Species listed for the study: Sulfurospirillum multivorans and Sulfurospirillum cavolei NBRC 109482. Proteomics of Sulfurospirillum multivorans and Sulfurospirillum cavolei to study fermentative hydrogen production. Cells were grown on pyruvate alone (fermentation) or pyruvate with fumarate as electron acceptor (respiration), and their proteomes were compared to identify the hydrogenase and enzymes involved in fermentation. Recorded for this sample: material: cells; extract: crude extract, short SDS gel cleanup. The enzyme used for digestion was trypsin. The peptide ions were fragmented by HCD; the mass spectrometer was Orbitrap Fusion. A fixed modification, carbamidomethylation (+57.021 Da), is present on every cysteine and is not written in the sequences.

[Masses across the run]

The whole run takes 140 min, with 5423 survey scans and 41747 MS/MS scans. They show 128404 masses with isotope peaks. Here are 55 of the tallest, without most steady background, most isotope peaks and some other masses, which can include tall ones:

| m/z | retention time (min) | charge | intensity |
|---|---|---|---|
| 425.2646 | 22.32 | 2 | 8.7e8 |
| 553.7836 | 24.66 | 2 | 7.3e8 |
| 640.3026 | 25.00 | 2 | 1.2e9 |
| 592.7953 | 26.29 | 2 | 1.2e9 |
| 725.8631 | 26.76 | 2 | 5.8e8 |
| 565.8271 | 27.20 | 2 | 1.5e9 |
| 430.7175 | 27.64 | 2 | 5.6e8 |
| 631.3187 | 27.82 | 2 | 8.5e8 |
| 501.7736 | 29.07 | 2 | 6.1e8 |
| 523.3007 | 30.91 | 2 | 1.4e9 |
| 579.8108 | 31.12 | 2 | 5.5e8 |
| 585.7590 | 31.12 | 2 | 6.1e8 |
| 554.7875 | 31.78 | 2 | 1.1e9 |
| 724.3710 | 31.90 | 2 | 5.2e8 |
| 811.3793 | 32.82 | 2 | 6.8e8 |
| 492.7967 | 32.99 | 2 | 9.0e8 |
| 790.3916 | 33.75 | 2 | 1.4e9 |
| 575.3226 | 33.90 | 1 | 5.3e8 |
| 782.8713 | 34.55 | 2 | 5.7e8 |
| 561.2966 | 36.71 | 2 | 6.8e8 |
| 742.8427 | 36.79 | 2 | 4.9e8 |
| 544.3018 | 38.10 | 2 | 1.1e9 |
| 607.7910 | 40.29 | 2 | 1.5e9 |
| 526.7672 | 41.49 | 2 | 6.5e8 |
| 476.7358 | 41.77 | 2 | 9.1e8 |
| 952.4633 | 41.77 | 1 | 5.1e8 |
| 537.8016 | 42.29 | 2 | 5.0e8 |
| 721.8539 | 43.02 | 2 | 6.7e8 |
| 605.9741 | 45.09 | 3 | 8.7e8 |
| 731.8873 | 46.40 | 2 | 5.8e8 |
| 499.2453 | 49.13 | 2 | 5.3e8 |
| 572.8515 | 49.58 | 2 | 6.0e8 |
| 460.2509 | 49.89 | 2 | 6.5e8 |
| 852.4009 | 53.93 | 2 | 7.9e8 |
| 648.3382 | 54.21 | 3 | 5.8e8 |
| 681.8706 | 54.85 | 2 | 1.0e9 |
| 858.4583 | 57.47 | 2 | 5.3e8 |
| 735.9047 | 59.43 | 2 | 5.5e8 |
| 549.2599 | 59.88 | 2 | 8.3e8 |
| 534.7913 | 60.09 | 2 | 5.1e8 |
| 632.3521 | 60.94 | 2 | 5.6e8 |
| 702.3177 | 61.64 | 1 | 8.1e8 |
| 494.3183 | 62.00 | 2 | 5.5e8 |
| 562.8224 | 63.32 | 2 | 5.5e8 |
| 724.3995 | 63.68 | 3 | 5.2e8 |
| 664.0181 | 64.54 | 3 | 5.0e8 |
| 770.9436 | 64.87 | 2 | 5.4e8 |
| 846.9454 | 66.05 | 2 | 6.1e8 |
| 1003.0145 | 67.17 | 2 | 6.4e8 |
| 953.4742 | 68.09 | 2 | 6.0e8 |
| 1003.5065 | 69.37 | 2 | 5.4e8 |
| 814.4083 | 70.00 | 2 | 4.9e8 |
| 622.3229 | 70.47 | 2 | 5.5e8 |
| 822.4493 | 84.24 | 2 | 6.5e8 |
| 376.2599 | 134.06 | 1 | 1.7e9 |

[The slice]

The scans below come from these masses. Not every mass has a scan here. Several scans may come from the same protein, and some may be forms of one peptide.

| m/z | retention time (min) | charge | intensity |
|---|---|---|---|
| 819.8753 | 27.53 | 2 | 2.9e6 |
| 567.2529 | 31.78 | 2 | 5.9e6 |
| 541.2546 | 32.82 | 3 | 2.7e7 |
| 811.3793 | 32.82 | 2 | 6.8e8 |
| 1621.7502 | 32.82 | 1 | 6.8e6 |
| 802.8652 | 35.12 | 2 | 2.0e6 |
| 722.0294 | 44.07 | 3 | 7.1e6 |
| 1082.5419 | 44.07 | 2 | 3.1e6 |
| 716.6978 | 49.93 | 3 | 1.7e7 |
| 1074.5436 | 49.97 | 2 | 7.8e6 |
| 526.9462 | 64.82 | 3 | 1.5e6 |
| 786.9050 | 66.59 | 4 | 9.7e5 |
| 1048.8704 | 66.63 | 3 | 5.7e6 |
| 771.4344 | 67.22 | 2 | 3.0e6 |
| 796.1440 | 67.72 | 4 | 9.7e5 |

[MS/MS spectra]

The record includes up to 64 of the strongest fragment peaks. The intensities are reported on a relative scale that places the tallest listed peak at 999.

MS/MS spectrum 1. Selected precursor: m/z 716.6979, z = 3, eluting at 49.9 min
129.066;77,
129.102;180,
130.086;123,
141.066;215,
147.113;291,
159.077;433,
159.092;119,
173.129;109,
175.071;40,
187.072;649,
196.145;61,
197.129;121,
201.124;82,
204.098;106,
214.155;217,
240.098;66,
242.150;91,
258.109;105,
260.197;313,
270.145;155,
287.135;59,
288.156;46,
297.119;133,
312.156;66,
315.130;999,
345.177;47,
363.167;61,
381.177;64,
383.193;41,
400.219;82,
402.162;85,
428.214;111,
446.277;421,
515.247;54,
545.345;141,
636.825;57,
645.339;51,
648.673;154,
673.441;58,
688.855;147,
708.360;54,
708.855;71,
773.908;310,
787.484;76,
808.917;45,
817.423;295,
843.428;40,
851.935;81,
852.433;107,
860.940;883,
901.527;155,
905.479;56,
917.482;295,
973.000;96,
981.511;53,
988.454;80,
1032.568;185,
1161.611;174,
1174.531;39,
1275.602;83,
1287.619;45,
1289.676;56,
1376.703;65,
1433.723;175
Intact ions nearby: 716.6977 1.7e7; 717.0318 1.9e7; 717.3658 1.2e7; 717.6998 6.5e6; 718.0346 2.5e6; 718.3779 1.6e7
Peaks accounted for: 147.113 y1 | 260.197 y2 | 446.277 y3 | 545.345 y4 | 673.441 y5 | 787.484 y6 | 901.527 y7 | 1032.568 y8 | 1161.611 y9 | 1289.676 y10 | 645.339 y10^2+ | 1376.703 y11 | 688.855 y11^2+ | 1433.723 y12 | 773.908 y13^2+ | 817.423 y14^2+ | 860.940 y15^2+ | 917.482 y16^2+ | 981.511 y17^2+ | 187.072 b2 | 315.130 b3 | 428.214 b4 | 515.247 b5 | 129.102 y1-H2O | 130.086 y1-NH3 | 636.825 y10-NH3^2+ | 708.360 y12-H2O^2+ | 708.855 y12-NH3^2+ | 808.917 y14-NH3^2+ | 851.935 y15-H2O^2+ | 852.433 y15-NH3^2+ | 973.000 y17-NH3^2+ | 297.119 b3-H2O | 159.077 a2 | 287.135 a3 | 400.219 a4 | 173.129 IS-CO internal | 175.071 SS internal | 201.124 IS internal | 214.155 QI-CO internal | 240.098 EQ-H2O internal | 242.150 QI internal | 258.109 EQ internal | 270.145 ISS-H2O internal | 288.156 ISS internal | 345.177 SSIG internal | 402.162 GSQE internal | 159.092 Imm-W
Candidates, best first:
1) GEQISSIGSQEMNNKVWLK - 0.99
From: L-asparagine amidohydrolase (ansA, A0AA86AQI4)

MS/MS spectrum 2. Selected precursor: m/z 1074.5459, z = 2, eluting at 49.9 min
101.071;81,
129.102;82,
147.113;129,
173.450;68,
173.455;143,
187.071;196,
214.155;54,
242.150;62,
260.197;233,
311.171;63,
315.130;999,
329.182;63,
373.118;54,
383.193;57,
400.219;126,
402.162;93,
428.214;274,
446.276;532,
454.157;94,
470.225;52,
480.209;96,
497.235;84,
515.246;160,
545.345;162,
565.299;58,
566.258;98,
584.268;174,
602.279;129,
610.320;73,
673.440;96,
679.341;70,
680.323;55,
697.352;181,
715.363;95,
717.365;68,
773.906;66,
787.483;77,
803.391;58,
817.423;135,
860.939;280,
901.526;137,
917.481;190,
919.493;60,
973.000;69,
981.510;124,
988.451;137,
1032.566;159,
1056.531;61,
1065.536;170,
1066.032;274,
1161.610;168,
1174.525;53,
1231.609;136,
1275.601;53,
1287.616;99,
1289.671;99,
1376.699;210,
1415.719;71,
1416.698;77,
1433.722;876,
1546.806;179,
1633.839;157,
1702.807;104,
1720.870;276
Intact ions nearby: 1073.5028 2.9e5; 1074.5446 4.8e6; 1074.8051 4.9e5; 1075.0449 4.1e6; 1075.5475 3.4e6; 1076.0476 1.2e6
Same neutral mass as scan 1, at another charge and at about the same time. The peaks in common include scan 1's y10, y11, y12, y13^2+, y14^2+, y15^2+, y16^2+ and y17^2+.
Peaks accounted for: 147.113 y1 | 260.197 y2 | 446.276 y3 | 545.345 y4 | 673.440 y5 | 787.483 y6 | 901.526 y7 | 1032.566 y8 | 1161.610 y9 | 1289.671 y10 | 1376.699 y11 | 1433.722 y12 | 717.365 y12^2+ | 1546.806 y13 | 773.906 y13^2+ | 1633.839 y14 | 817.423 y14^2+ | 1720.870 y15 | 860.939 y15^2+ | 917.481 y16^2+ | 981.510 y17^2+ | 187.071 b2 | 315.130 b3 | 428.214 b4 | 515.246 b5 | 602.279 b6 | 715.363 b7 | 1702.807 b16 | 129.102 y1-H2O | 1415.719 y12-H2O | 1416.698 y12-NH3 | 973.000 y17-NH3^2+ | 497.235 b5-H2O | 584.268 b6-H2O | 697.352 b7-H2O | 400.219 a4 | 1065.536 precursor-H2O^2+ | 1066.032 precursor-NH3^2+ | 214.155 QI-CO internal | 242.150 QI internal | 311.171 QIS-H2O internal | 329.182 QIS internal | 402.162 GSQE internal | 101.071 Imm-Q
Candidates, best first:
1) GEQISSIGSQEMNNKVWLK - 0.99
From: L-asparagine amidohydrolase (ansA, A0AA86AQI4)

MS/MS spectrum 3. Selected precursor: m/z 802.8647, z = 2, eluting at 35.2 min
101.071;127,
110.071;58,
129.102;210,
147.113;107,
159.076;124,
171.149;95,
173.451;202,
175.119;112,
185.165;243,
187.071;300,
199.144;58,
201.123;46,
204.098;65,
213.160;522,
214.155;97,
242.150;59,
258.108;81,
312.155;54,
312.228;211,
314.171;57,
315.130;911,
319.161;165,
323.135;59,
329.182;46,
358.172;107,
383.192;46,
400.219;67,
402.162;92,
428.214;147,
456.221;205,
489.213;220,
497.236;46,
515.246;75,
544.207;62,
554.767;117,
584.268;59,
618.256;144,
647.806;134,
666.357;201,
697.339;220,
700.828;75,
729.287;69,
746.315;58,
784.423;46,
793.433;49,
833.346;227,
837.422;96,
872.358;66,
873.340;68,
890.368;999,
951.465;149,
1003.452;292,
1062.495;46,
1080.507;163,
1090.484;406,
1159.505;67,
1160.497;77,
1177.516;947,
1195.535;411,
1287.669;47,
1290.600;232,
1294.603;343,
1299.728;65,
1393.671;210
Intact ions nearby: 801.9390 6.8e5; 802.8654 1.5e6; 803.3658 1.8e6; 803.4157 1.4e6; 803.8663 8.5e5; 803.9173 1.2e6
Peaks accounted for: 147.113 y1 | 358.172 y3 | 489.213 y4 | 618.256 y5 | 746.315 y6 | 833.346 y7 | 890.368 y8 | 1003.452 y9 | 1090.484 y10 | 1177.516 y11 | 1290.600 y12 | 187.071 b2 | 315.130 b3 | 428.214 b4 | 515.246 b5 | 129.102 y1-H2O | 729.287 y6-NH3 | 872.358 y8-H2O | 873.340 y8-NH3 | 1159.505 y11-H2O | 1160.497 y11-NH3 | 700.828 y13-H2O^2+ | 497.236 b5-H2O | 584.268 b6-H2O | 159.076 a2 | 400.219 a4 | 201.123 IS internal | 214.155 QI-CO internal | 242.150 QI internal | 258.108 EQ internal | 329.182 QIS internal | 402.162 GSQE internal | 101.071 Imm-Q
Candidates, best first:
1) GEQISSIGSQEMN(-17.03)NK - 0.35
2) GEQISSIGSQEMNN(-17.03)K - 0.35
The site of the modification is ambiguous.
From: L-asparagine amidohydrolase (ansA, A0AA86AQI4), if the peptide is right

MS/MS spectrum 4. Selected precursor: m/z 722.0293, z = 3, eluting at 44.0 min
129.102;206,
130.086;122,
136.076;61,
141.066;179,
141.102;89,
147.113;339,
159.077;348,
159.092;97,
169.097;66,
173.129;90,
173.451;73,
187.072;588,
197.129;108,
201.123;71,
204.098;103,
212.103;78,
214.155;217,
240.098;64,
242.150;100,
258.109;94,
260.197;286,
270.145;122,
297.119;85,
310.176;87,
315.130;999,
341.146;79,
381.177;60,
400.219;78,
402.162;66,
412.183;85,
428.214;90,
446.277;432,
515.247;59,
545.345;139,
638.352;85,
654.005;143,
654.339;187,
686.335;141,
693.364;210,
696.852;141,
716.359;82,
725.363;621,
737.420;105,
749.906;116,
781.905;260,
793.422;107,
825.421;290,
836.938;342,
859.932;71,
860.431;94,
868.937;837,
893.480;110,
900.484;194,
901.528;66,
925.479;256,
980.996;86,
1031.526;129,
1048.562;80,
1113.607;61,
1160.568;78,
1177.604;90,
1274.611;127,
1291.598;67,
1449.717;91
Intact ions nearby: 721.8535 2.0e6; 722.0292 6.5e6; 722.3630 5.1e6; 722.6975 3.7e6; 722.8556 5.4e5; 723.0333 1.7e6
Relative to scan 2, this peptide measures about 15.99 Da heavier. Shared peaks include scan 2's b3, b4, b5, y1, y2, y3, y4 and y7. Moved by the same mass, divided by the ion's charge: scan 2's y8 to 1048.562, y9 to 1177.604, y12 to 1449.717, y12^2+ to 725.363, y13^2+ to 781.905.
Peaks accounted for: 147.113 y1 | 260.197 y2 | 446.277 y3 | 545.345 y4 | 901.528 y7 | 1048.562 y8 | 1177.604 y9 | 696.852 y11^2+ | 1449.717 y12 | 725.363 y12^2+ | 781.905 y13^2+ | 825.421 y14^2+ | 868.937 y15^2+ | 925.479 y16^2+ | 187.072 b2 | 315.130 b3 | 428.214 b4 | 515.247 b5 | 129.102 y1-H2O | 130.086 y1-NH3 | 1113.607 y9-CH4SO | 1160.568 y9-NH3 | 693.364 y12-CH4SO^2+ | 749.906 y13-CH4SO^2+ | 793.422 y14-CH4SO^2+ | 836.938 y15-CH4SO^2+ | 859.932 y15-H2O^2+ | 860.431 y15-NH3^2+ | 893.480 y16-CH4SO^2+ | 980.996 y17-NH3^2+ | 297.119 b3-H2O | 159.077 a2 | 400.219 a4 | 716.359 precursor-NH3^3+ | 173.129 IS-CO internal | 201.123 IS internal | 214.155 QI-CO internal | 240.098 EQ-H2O internal | 242.150 QI internal | 258.109 EQ internal | 402.162 GSQE internal | 159.092 Imm-W
Candidates, best first:
1) GEQISSIGSQEM(+15.99)NNKVWLK - 0.99
From: L-asparagine amidohydrolase (ansA, A0AA86AQI4)
Probably mixed in: APNEMYVTQVYK, charge 2, m/z 721.85; its peaks: 169.097 b2 | 310.176 y2 | 412.183 b4 | 638.352 y5 | 737.420 y6 | 900.484 y7 | 1031.526 y8 | 1274.611 y10

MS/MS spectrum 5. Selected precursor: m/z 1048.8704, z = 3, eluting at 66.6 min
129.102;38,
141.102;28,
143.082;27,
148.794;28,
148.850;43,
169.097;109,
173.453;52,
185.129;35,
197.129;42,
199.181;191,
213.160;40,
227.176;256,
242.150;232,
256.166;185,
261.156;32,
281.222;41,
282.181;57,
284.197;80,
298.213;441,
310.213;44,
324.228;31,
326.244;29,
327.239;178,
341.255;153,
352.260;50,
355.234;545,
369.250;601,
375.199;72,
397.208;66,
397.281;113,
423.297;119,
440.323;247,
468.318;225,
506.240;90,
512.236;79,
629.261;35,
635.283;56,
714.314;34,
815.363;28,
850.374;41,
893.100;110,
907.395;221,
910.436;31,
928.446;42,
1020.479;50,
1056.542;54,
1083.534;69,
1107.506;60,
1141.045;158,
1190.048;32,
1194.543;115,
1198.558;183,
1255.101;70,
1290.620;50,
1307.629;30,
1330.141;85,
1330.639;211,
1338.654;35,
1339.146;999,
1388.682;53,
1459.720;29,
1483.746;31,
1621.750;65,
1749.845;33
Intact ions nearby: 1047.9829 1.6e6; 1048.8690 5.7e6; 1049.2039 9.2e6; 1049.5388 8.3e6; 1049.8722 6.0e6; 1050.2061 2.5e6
Peaks accounted for: 261.156 y2 | 375.199 y3 | 506.240 y4 | 635.283 y5 | 850.374 y7 | 907.395 y8 | 1020.479 y9 | 1107.506 y10 | 1194.543 y11 | 1307.629 y12 | 1621.750 y15 | 1749.845 y16 | 1083.534 y20^2+ | 1141.045 y21^2+ | 1198.558 y22^2+ | 1255.101 y23^2+ | 1290.620 y24^2+ | 1339.146 y25^2+ | 1388.682 y26^2+ | 1459.720 y28^2+ | 227.176 b2 | 298.213 b3 | 369.250 b4 | 468.318 b5 | 129.102 y1-H2O | 1190.048 y22-NH3^2+ | 1330.141 y25-H2O^2+ | 1330.639 y25-NH3^2+ | 199.181 a2 | 341.255 a4 | 440.323 a5 | 141.102 PA-CO internal | 143.082 AA internal | 169.097 PA internal | 185.129 LA internal | 197.129 VP internal | 242.150 QI internal | 256.166 LAA internal | 282.181 PAI internal | 355.234 LAAV internal | 397.208 PAIN(+0.98) internal | 512.236 PAIN(+0.98)D internal
Candidates, best first:
1) LLAAVPAIN(+0.98)DMATIKGEQISSIGSQEMNNK - 0.99
From: L-asparagine amidohydrolase (ansA, A0AA86AQI4)

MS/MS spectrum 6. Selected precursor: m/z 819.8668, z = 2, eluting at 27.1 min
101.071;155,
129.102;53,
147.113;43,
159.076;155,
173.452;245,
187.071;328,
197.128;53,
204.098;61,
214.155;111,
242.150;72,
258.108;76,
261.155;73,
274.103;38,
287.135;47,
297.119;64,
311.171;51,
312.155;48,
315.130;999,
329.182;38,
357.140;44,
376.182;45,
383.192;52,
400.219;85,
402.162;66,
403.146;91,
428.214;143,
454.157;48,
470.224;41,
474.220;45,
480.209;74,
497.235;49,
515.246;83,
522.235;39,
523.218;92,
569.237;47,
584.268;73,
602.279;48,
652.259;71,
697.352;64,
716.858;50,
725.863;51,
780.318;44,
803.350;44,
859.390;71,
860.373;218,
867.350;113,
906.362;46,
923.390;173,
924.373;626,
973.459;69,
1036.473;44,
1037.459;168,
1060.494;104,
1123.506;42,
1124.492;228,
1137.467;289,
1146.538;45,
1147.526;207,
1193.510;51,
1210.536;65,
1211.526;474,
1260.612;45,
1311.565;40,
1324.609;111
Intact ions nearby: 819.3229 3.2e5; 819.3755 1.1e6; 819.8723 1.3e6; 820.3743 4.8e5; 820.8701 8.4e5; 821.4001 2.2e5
Against scan 4, this peptide measures about 525.35 Da lighter. Recurring here: that scan's b2, b3, b4, b5 and y1. Shifted by that mass: scan 4's y7 to 376.182 (y3 here), y8 to 523.218 (y4 here), y9 to 652.259 (y5 here), y12 to 924.373 (y8 here).
Peaks accounted for: 147.113 y1 | 261.155 y2 | 376.182 y3 | 523.218 y4 | 652.259 y5 | 780.318 y6 | 867.350 y7 | 924.373 y8 | 1037.459 y9 | 1124.492 y10 | 1211.526 y11 | 1324.609 y12 | 187.071 b2 | 315.130 b3 | 428.214 b4 | 515.246 b5 | 602.279 b6 | 129.102 y1-H2O | 803.350 y7-CH4SO | 860.373 y8-CH4SO | 906.362 y8-H2O | 973.459 y9-CH4SO | 1060.494 y10-CH4SO | 1147.526 y11-CH4SO | 1193.510 y11-H2O | 1260.612 y12-CH4SO | 297.119 b3-H2O | 497.235 b5-H2O | 584.268 b6-H2O | 697.352 b7-H2O | 159.076 a2 | 287.135 a3 | 400.219 a4 | 214.155 QI-CO internal | 242.150 QI internal | 258.108 EQ internal | 311.171 QIS-H2O internal | 329.182 QIS internal | 402.162 GSQE internal | 101.071 Imm-Q
Candidates, best first:
1) GEQISSIGSQEM(+15.99)N(+0.98)NK - 0.90
2) GEQISSIGSQEM(+15.99)NN(+0.98)K - 0.10
The site of the modification is ambiguous.
From: L-asparagine amidohydrolase (ansA, A0AA86AQI4)

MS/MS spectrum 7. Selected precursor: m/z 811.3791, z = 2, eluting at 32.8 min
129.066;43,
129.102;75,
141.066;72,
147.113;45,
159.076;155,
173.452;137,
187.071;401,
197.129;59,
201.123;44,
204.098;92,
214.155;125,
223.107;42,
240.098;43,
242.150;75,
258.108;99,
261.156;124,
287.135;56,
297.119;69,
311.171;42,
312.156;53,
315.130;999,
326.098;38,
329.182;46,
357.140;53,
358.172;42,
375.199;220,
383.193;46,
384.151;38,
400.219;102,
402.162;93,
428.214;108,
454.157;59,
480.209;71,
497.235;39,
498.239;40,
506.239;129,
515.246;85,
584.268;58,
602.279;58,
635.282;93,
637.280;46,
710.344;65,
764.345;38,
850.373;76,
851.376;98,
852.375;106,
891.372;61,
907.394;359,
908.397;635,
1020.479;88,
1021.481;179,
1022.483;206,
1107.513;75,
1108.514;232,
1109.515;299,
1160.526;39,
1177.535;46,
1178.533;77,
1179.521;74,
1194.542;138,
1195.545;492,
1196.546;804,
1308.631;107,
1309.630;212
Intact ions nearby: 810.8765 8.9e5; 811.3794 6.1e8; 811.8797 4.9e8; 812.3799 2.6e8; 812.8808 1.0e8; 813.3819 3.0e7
Relative to scan 1, this peptide measures about 526.33 Da lighter. Recurring here: scan 1's b2, b3, b4, b5 and y1. Moved by the same mass: scan 1's y6 to 261.156 (y2 here), y7 to 375.199 (y3 here), y8 to 506.239 (y4 here), y9 to 635.282 (y5 here), y11 to 850.373 (y7 here).
Peaks accounted for: 147.113 y1 | 261.156 y2 | 375.199 y3 | 506.239 y4 | 635.282 y5 | 850.373 y7 | 907.394 y8 | 1020.479 y9 | 1107.513 y10 | 1194.542 y11 | 187.071 b2 | 315.130 b3 | 428.214 b4 | 515.246 b5 | 602.279 b6 | 129.102 y1-H2O | 358.172 y3-NH3 | 297.119 b3-H2O | 497.235 b5-H2O | 584.268 b6-H2O | 159.076 a2 | 287.135 a3 | 400.219 a4 | 311.171 QIS-H2O internal | 329.182 QIS internal | 402.162 GSQE internal
Candidates, best first:
1) GEQISSIGSQEMNNK - 0.99
From: L-asparagine amidohydrolase (ansA, A0AA86AQI4)

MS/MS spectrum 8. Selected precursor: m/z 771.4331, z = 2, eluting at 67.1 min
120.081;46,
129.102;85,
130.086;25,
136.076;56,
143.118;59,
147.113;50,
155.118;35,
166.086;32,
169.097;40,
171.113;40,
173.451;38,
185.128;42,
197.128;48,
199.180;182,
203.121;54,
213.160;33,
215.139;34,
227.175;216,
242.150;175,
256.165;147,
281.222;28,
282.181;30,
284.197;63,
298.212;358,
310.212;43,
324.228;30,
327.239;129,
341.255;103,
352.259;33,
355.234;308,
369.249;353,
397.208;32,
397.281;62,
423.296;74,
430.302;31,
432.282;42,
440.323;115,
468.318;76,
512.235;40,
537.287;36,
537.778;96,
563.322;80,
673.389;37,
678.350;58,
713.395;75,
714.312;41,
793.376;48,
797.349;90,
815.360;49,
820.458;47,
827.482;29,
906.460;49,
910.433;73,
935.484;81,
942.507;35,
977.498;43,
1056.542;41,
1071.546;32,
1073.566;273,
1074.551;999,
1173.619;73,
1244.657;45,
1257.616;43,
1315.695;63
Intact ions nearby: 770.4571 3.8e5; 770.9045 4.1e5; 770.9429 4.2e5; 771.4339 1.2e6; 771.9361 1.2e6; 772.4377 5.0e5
Relative to scan 5, this peptide measures about 1602.74 Da lighter. Shared peaks include that scan's b2, b3, b4 and b5. Moved by the same mass, divided by the ion's charge: scan 5's y16 to 147.113 (y1 here), y25^2+ to 537.778 (y10^2+ here).
Peaks accounted for: 147.113 y1 | 432.282 y4 | 563.322 y5 | 678.350 y6 | 793.376 y7 | 906.460 y8 | 977.498 y9 | 1074.551 y10 | 537.778 y10^2+ | 1173.619 y11 | 1244.657 y12 | 1315.695 y13 | 227.175 b2 | 298.212 b3 | 369.249 b4 | 468.318 b5 | 129.102 y1-H2O | 130.086 y1-NH3 | 1056.542 y10-H2O | 199.180 a2 | 341.255 a4 | 440.323 a5 | 143.118 AV-CO internal | 169.097 PA internal | 171.113 AV internal | 185.128 LA internal | 197.128 VP internal | 215.139 TI internal | 242.150 AAV internal | 256.165 LAA internal | 282.181 PAI internal | 355.234 LAAV internal | 397.208 PAIN(+0.98) internal | 512.235 PAIN(+0.98)D internal
Candidates, best first:
1) LLAAVPAIN(+0.98)DMATIK - 0.99
From: L-asparagine amidohydrolase (ansA, A0AA86AQI4)

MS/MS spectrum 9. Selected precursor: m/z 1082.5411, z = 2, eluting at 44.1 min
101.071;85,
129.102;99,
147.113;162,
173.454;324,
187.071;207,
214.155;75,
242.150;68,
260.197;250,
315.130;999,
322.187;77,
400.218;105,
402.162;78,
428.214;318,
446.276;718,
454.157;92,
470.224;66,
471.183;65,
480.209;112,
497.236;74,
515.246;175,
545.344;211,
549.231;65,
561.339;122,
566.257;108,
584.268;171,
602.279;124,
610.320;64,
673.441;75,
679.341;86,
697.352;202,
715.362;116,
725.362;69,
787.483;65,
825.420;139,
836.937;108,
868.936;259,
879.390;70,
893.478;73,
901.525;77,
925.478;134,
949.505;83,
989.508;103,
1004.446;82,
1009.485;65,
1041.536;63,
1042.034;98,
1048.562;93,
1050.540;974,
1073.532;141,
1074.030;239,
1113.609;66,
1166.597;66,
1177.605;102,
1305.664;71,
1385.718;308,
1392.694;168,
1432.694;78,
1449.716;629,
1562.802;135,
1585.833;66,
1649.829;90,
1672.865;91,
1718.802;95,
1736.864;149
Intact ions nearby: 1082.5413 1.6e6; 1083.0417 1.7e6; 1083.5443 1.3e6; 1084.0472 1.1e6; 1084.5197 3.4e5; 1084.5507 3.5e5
Same neutral mass as scan 4, in a different charge state and at about the same time. The peaks in common include scan 4's y7, y8, y9, y12, y12^2+, y14^2+, y15^2+ and y16^2+.
Peaks accounted for: 147.113 y1 | 260.197 y2 | 446.276 y3 | 545.344 y4 | 673.441 y5 | 787.483 y6 | 901.525 y7 | 1048.562 y8 | 1177.605 y9 | 1305.664 y10 | 1392.694 y11 | 1449.716 y12 | 725.362 y12^2+ | 1562.802 y13 | 1649.829 y14 | 825.420 y14^2+ | 1736.864 y15 | 868.936 y15^2+ | 925.478 y16^2+ | 989.508 y17^2+ | 187.071 b2 | 315.130 b3 | 428.214 b4 | 515.246 b5 | 602.279 b6 | 715.362 b7 | 1718.802 b16 | 1009.485 b18^2+ | 129.102 y1-H2O | 1113.609 y9-CH4SO | 1385.718 y12-CH4SO | 1432.694 y12-NH3 | 1585.833 y14-CH4SO | 1672.865 y15-CH4SO | 836.937 y15-CH4SO^2+ | 893.478 y16-CH4SO^2+ | 497.236 b5-H2O | 584.268 b6-H2O | 697.352 b7-H2O | 400.218 a4 | 1050.540 precursor-CH4SO^2+ | 1073.532 precursor-H2O^2+ | 1074.030 precursor-NH3^2+ | 214.155 QI-CO internal | 242.150 QI internal | 402.162 GSQE internal | 101.071 Imm-Q
Candidates, best first:
1) GEQISSIGSQEM(+15.99)NNKVWLK - 0.99
From: L-asparagine amidohydrolase (ansA, A0AA86AQI4)

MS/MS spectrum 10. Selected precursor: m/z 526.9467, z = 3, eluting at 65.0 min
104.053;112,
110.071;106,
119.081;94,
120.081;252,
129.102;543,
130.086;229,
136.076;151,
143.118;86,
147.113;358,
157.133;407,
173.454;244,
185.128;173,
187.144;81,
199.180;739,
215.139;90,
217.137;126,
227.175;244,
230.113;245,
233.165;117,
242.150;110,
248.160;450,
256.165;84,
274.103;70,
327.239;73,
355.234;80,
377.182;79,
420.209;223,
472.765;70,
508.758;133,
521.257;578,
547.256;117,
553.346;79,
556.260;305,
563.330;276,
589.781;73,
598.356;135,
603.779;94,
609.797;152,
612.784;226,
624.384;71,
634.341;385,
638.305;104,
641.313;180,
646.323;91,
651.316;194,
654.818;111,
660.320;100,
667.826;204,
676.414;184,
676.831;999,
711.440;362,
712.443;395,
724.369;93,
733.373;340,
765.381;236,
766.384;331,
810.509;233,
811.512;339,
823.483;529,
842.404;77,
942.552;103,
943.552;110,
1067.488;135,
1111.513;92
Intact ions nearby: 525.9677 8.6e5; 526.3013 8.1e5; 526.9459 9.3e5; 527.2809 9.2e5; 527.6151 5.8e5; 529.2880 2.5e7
Peaks accounted for: 147.113 y1 | 1111.513 y10 | 556.260 y10^2+ | 641.313 y12^2+ | 676.831 y13^2+ | 733.373 y14^2+ | 227.175 b2 | 129.102 y1-H2O | 130.086 y1-NH3 | 547.256 y10-H2O^2+ | 667.826 y13-H2O^2+ | 724.369 y14-H2O^2+ | 199.180 a2 | 242.150 AAV internal | 256.165 LAA internal | 355.234 LAAV internal | 104.053 Imm-M
Candidates, best first:
1) LLAAVPAINDMATIK with a calcium ion in place of two protons (+37.947 Da); the site is not settled - 0.40
From: L-asparagine amidohydrolase (ansA, A0AA86AQI4), if the peptide is right

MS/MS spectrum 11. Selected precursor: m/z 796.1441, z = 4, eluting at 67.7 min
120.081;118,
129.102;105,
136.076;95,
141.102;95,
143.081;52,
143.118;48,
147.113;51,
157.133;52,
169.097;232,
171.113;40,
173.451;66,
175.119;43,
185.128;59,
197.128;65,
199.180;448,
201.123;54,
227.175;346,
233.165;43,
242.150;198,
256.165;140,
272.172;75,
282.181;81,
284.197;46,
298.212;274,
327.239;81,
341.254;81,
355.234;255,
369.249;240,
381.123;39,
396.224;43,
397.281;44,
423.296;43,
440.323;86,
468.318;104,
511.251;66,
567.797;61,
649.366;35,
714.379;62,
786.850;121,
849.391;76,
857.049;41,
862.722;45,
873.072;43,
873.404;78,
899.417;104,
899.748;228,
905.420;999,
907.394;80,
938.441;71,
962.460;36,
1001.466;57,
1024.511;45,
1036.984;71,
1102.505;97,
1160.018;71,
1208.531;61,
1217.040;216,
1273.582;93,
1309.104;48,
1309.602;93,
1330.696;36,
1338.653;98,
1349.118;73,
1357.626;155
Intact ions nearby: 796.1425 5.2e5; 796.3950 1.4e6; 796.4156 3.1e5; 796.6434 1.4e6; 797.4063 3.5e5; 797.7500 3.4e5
Peaks accounted for: 147.113 y1 | 907.394 y8 | 1001.466 y18^2+ | 1036.984 y19^2+ | 1102.505 y20^2+ | 1160.018 y21^2+ | 1217.040 y22^2+ | 1273.582 y23^2+ | 849.391 y23^3+ | 1309.104 y24^2+ | 873.072 y24^3+ | 1357.626 y25^2+ | 905.420 y25^3+ | 938.441 y26^3+ | 227.175 b2 | 298.212 b3 | 369.249 b4 | 468.318 b5 | 129.102 y1-H2O | 1208.531 y22-NH3^2+ | 1349.118 y25-NH3^2+ | 199.180 a2 | 341.254 a4 | 440.323 a5 | 141.102 PA-CO internal | 143.081 AA internal | 143.118 AV-CO internal | 157.133 LA-CO internal | 169.097 PA internal | 171.113 AV internal | 185.128 LA internal | 197.128 VP internal | 201.123 IS internal | 242.150 QI internal | 256.165 LAA internal | 282.181 PAI internal | 355.234 LAAV internal | 396.224 PAIN internal | 511.251 PAIND internal | 873.404 y24^3+ iso1 | 1309.602 y24^2+ iso1
Candidates, best first:
1) LLAAVPAINDMATIKGEQISSIGSQEMNNK plus a calcium ion in place of two protons (+37.947 Da), site not determined - 0.40
From: L-asparagine amidohydrolase (ansA, A0AA86AQI4), if the peptide is right

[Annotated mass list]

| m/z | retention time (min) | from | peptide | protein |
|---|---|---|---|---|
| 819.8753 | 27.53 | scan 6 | GEQISSIGSQEM(+15.99)N(+0.98)NK (site uncertain) | ansA |
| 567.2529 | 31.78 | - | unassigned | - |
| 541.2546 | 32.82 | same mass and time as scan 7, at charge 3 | GEQISSIGSQEMNNK | ansA |
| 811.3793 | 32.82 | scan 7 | GEQISSIGSQEMNNK | ansA |
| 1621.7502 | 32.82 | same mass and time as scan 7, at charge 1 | GEQISSIGSQEMNNK | ansA |
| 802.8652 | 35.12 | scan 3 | GEQISSIGSQEMN(-17.03)NK (only a guess) | ansA, if the peptide is right |
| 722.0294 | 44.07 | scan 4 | GEQISSIGSQEM(+15.99)NNKVWLK | ansA |
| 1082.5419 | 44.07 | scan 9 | GEQISSIGSQEM(+15.99)NNKVWLK | ansA |
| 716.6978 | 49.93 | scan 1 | GEQISSIGSQEMNNKVWLK | ansA |
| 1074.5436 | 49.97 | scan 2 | GEQISSIGSQEMNNKVWLK | ansA |
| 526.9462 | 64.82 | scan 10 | LLAAVPAINDMATIK + a calcium ion in place of two protons (+37.947 Da) (site open) (only a guess) | ansA, if the peptide is right |
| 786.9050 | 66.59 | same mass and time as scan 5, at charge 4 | LLAAVPAIN(+0.98)DMATIKGEQISSIGSQEMNNK | ansA |
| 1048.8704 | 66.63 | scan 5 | LLAAVPAIN(+0.98)DMATIKGEQISSIGSQEMNNK | ansA |
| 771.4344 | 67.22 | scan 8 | LLAAVPAIN(+0.98)DMATIK | ansA |
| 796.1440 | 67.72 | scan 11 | LLAAVPAINDMATIKGEQISSIGSQEMNNK with a calcium ion in place of two protons (+37.947 Da) (unlocalised) (only a guess) | ansA, if the peptide is right |

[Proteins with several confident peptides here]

- Scans 1, 2, 4, 5, 6, 7, 8 and 9: 4 peptides of L-asparagine amidohydrolase (ansA, A0AA86AQI4). These scans cover residues 55-88 of its 348 residues. Scans 3, 10 and 11 may belong here too.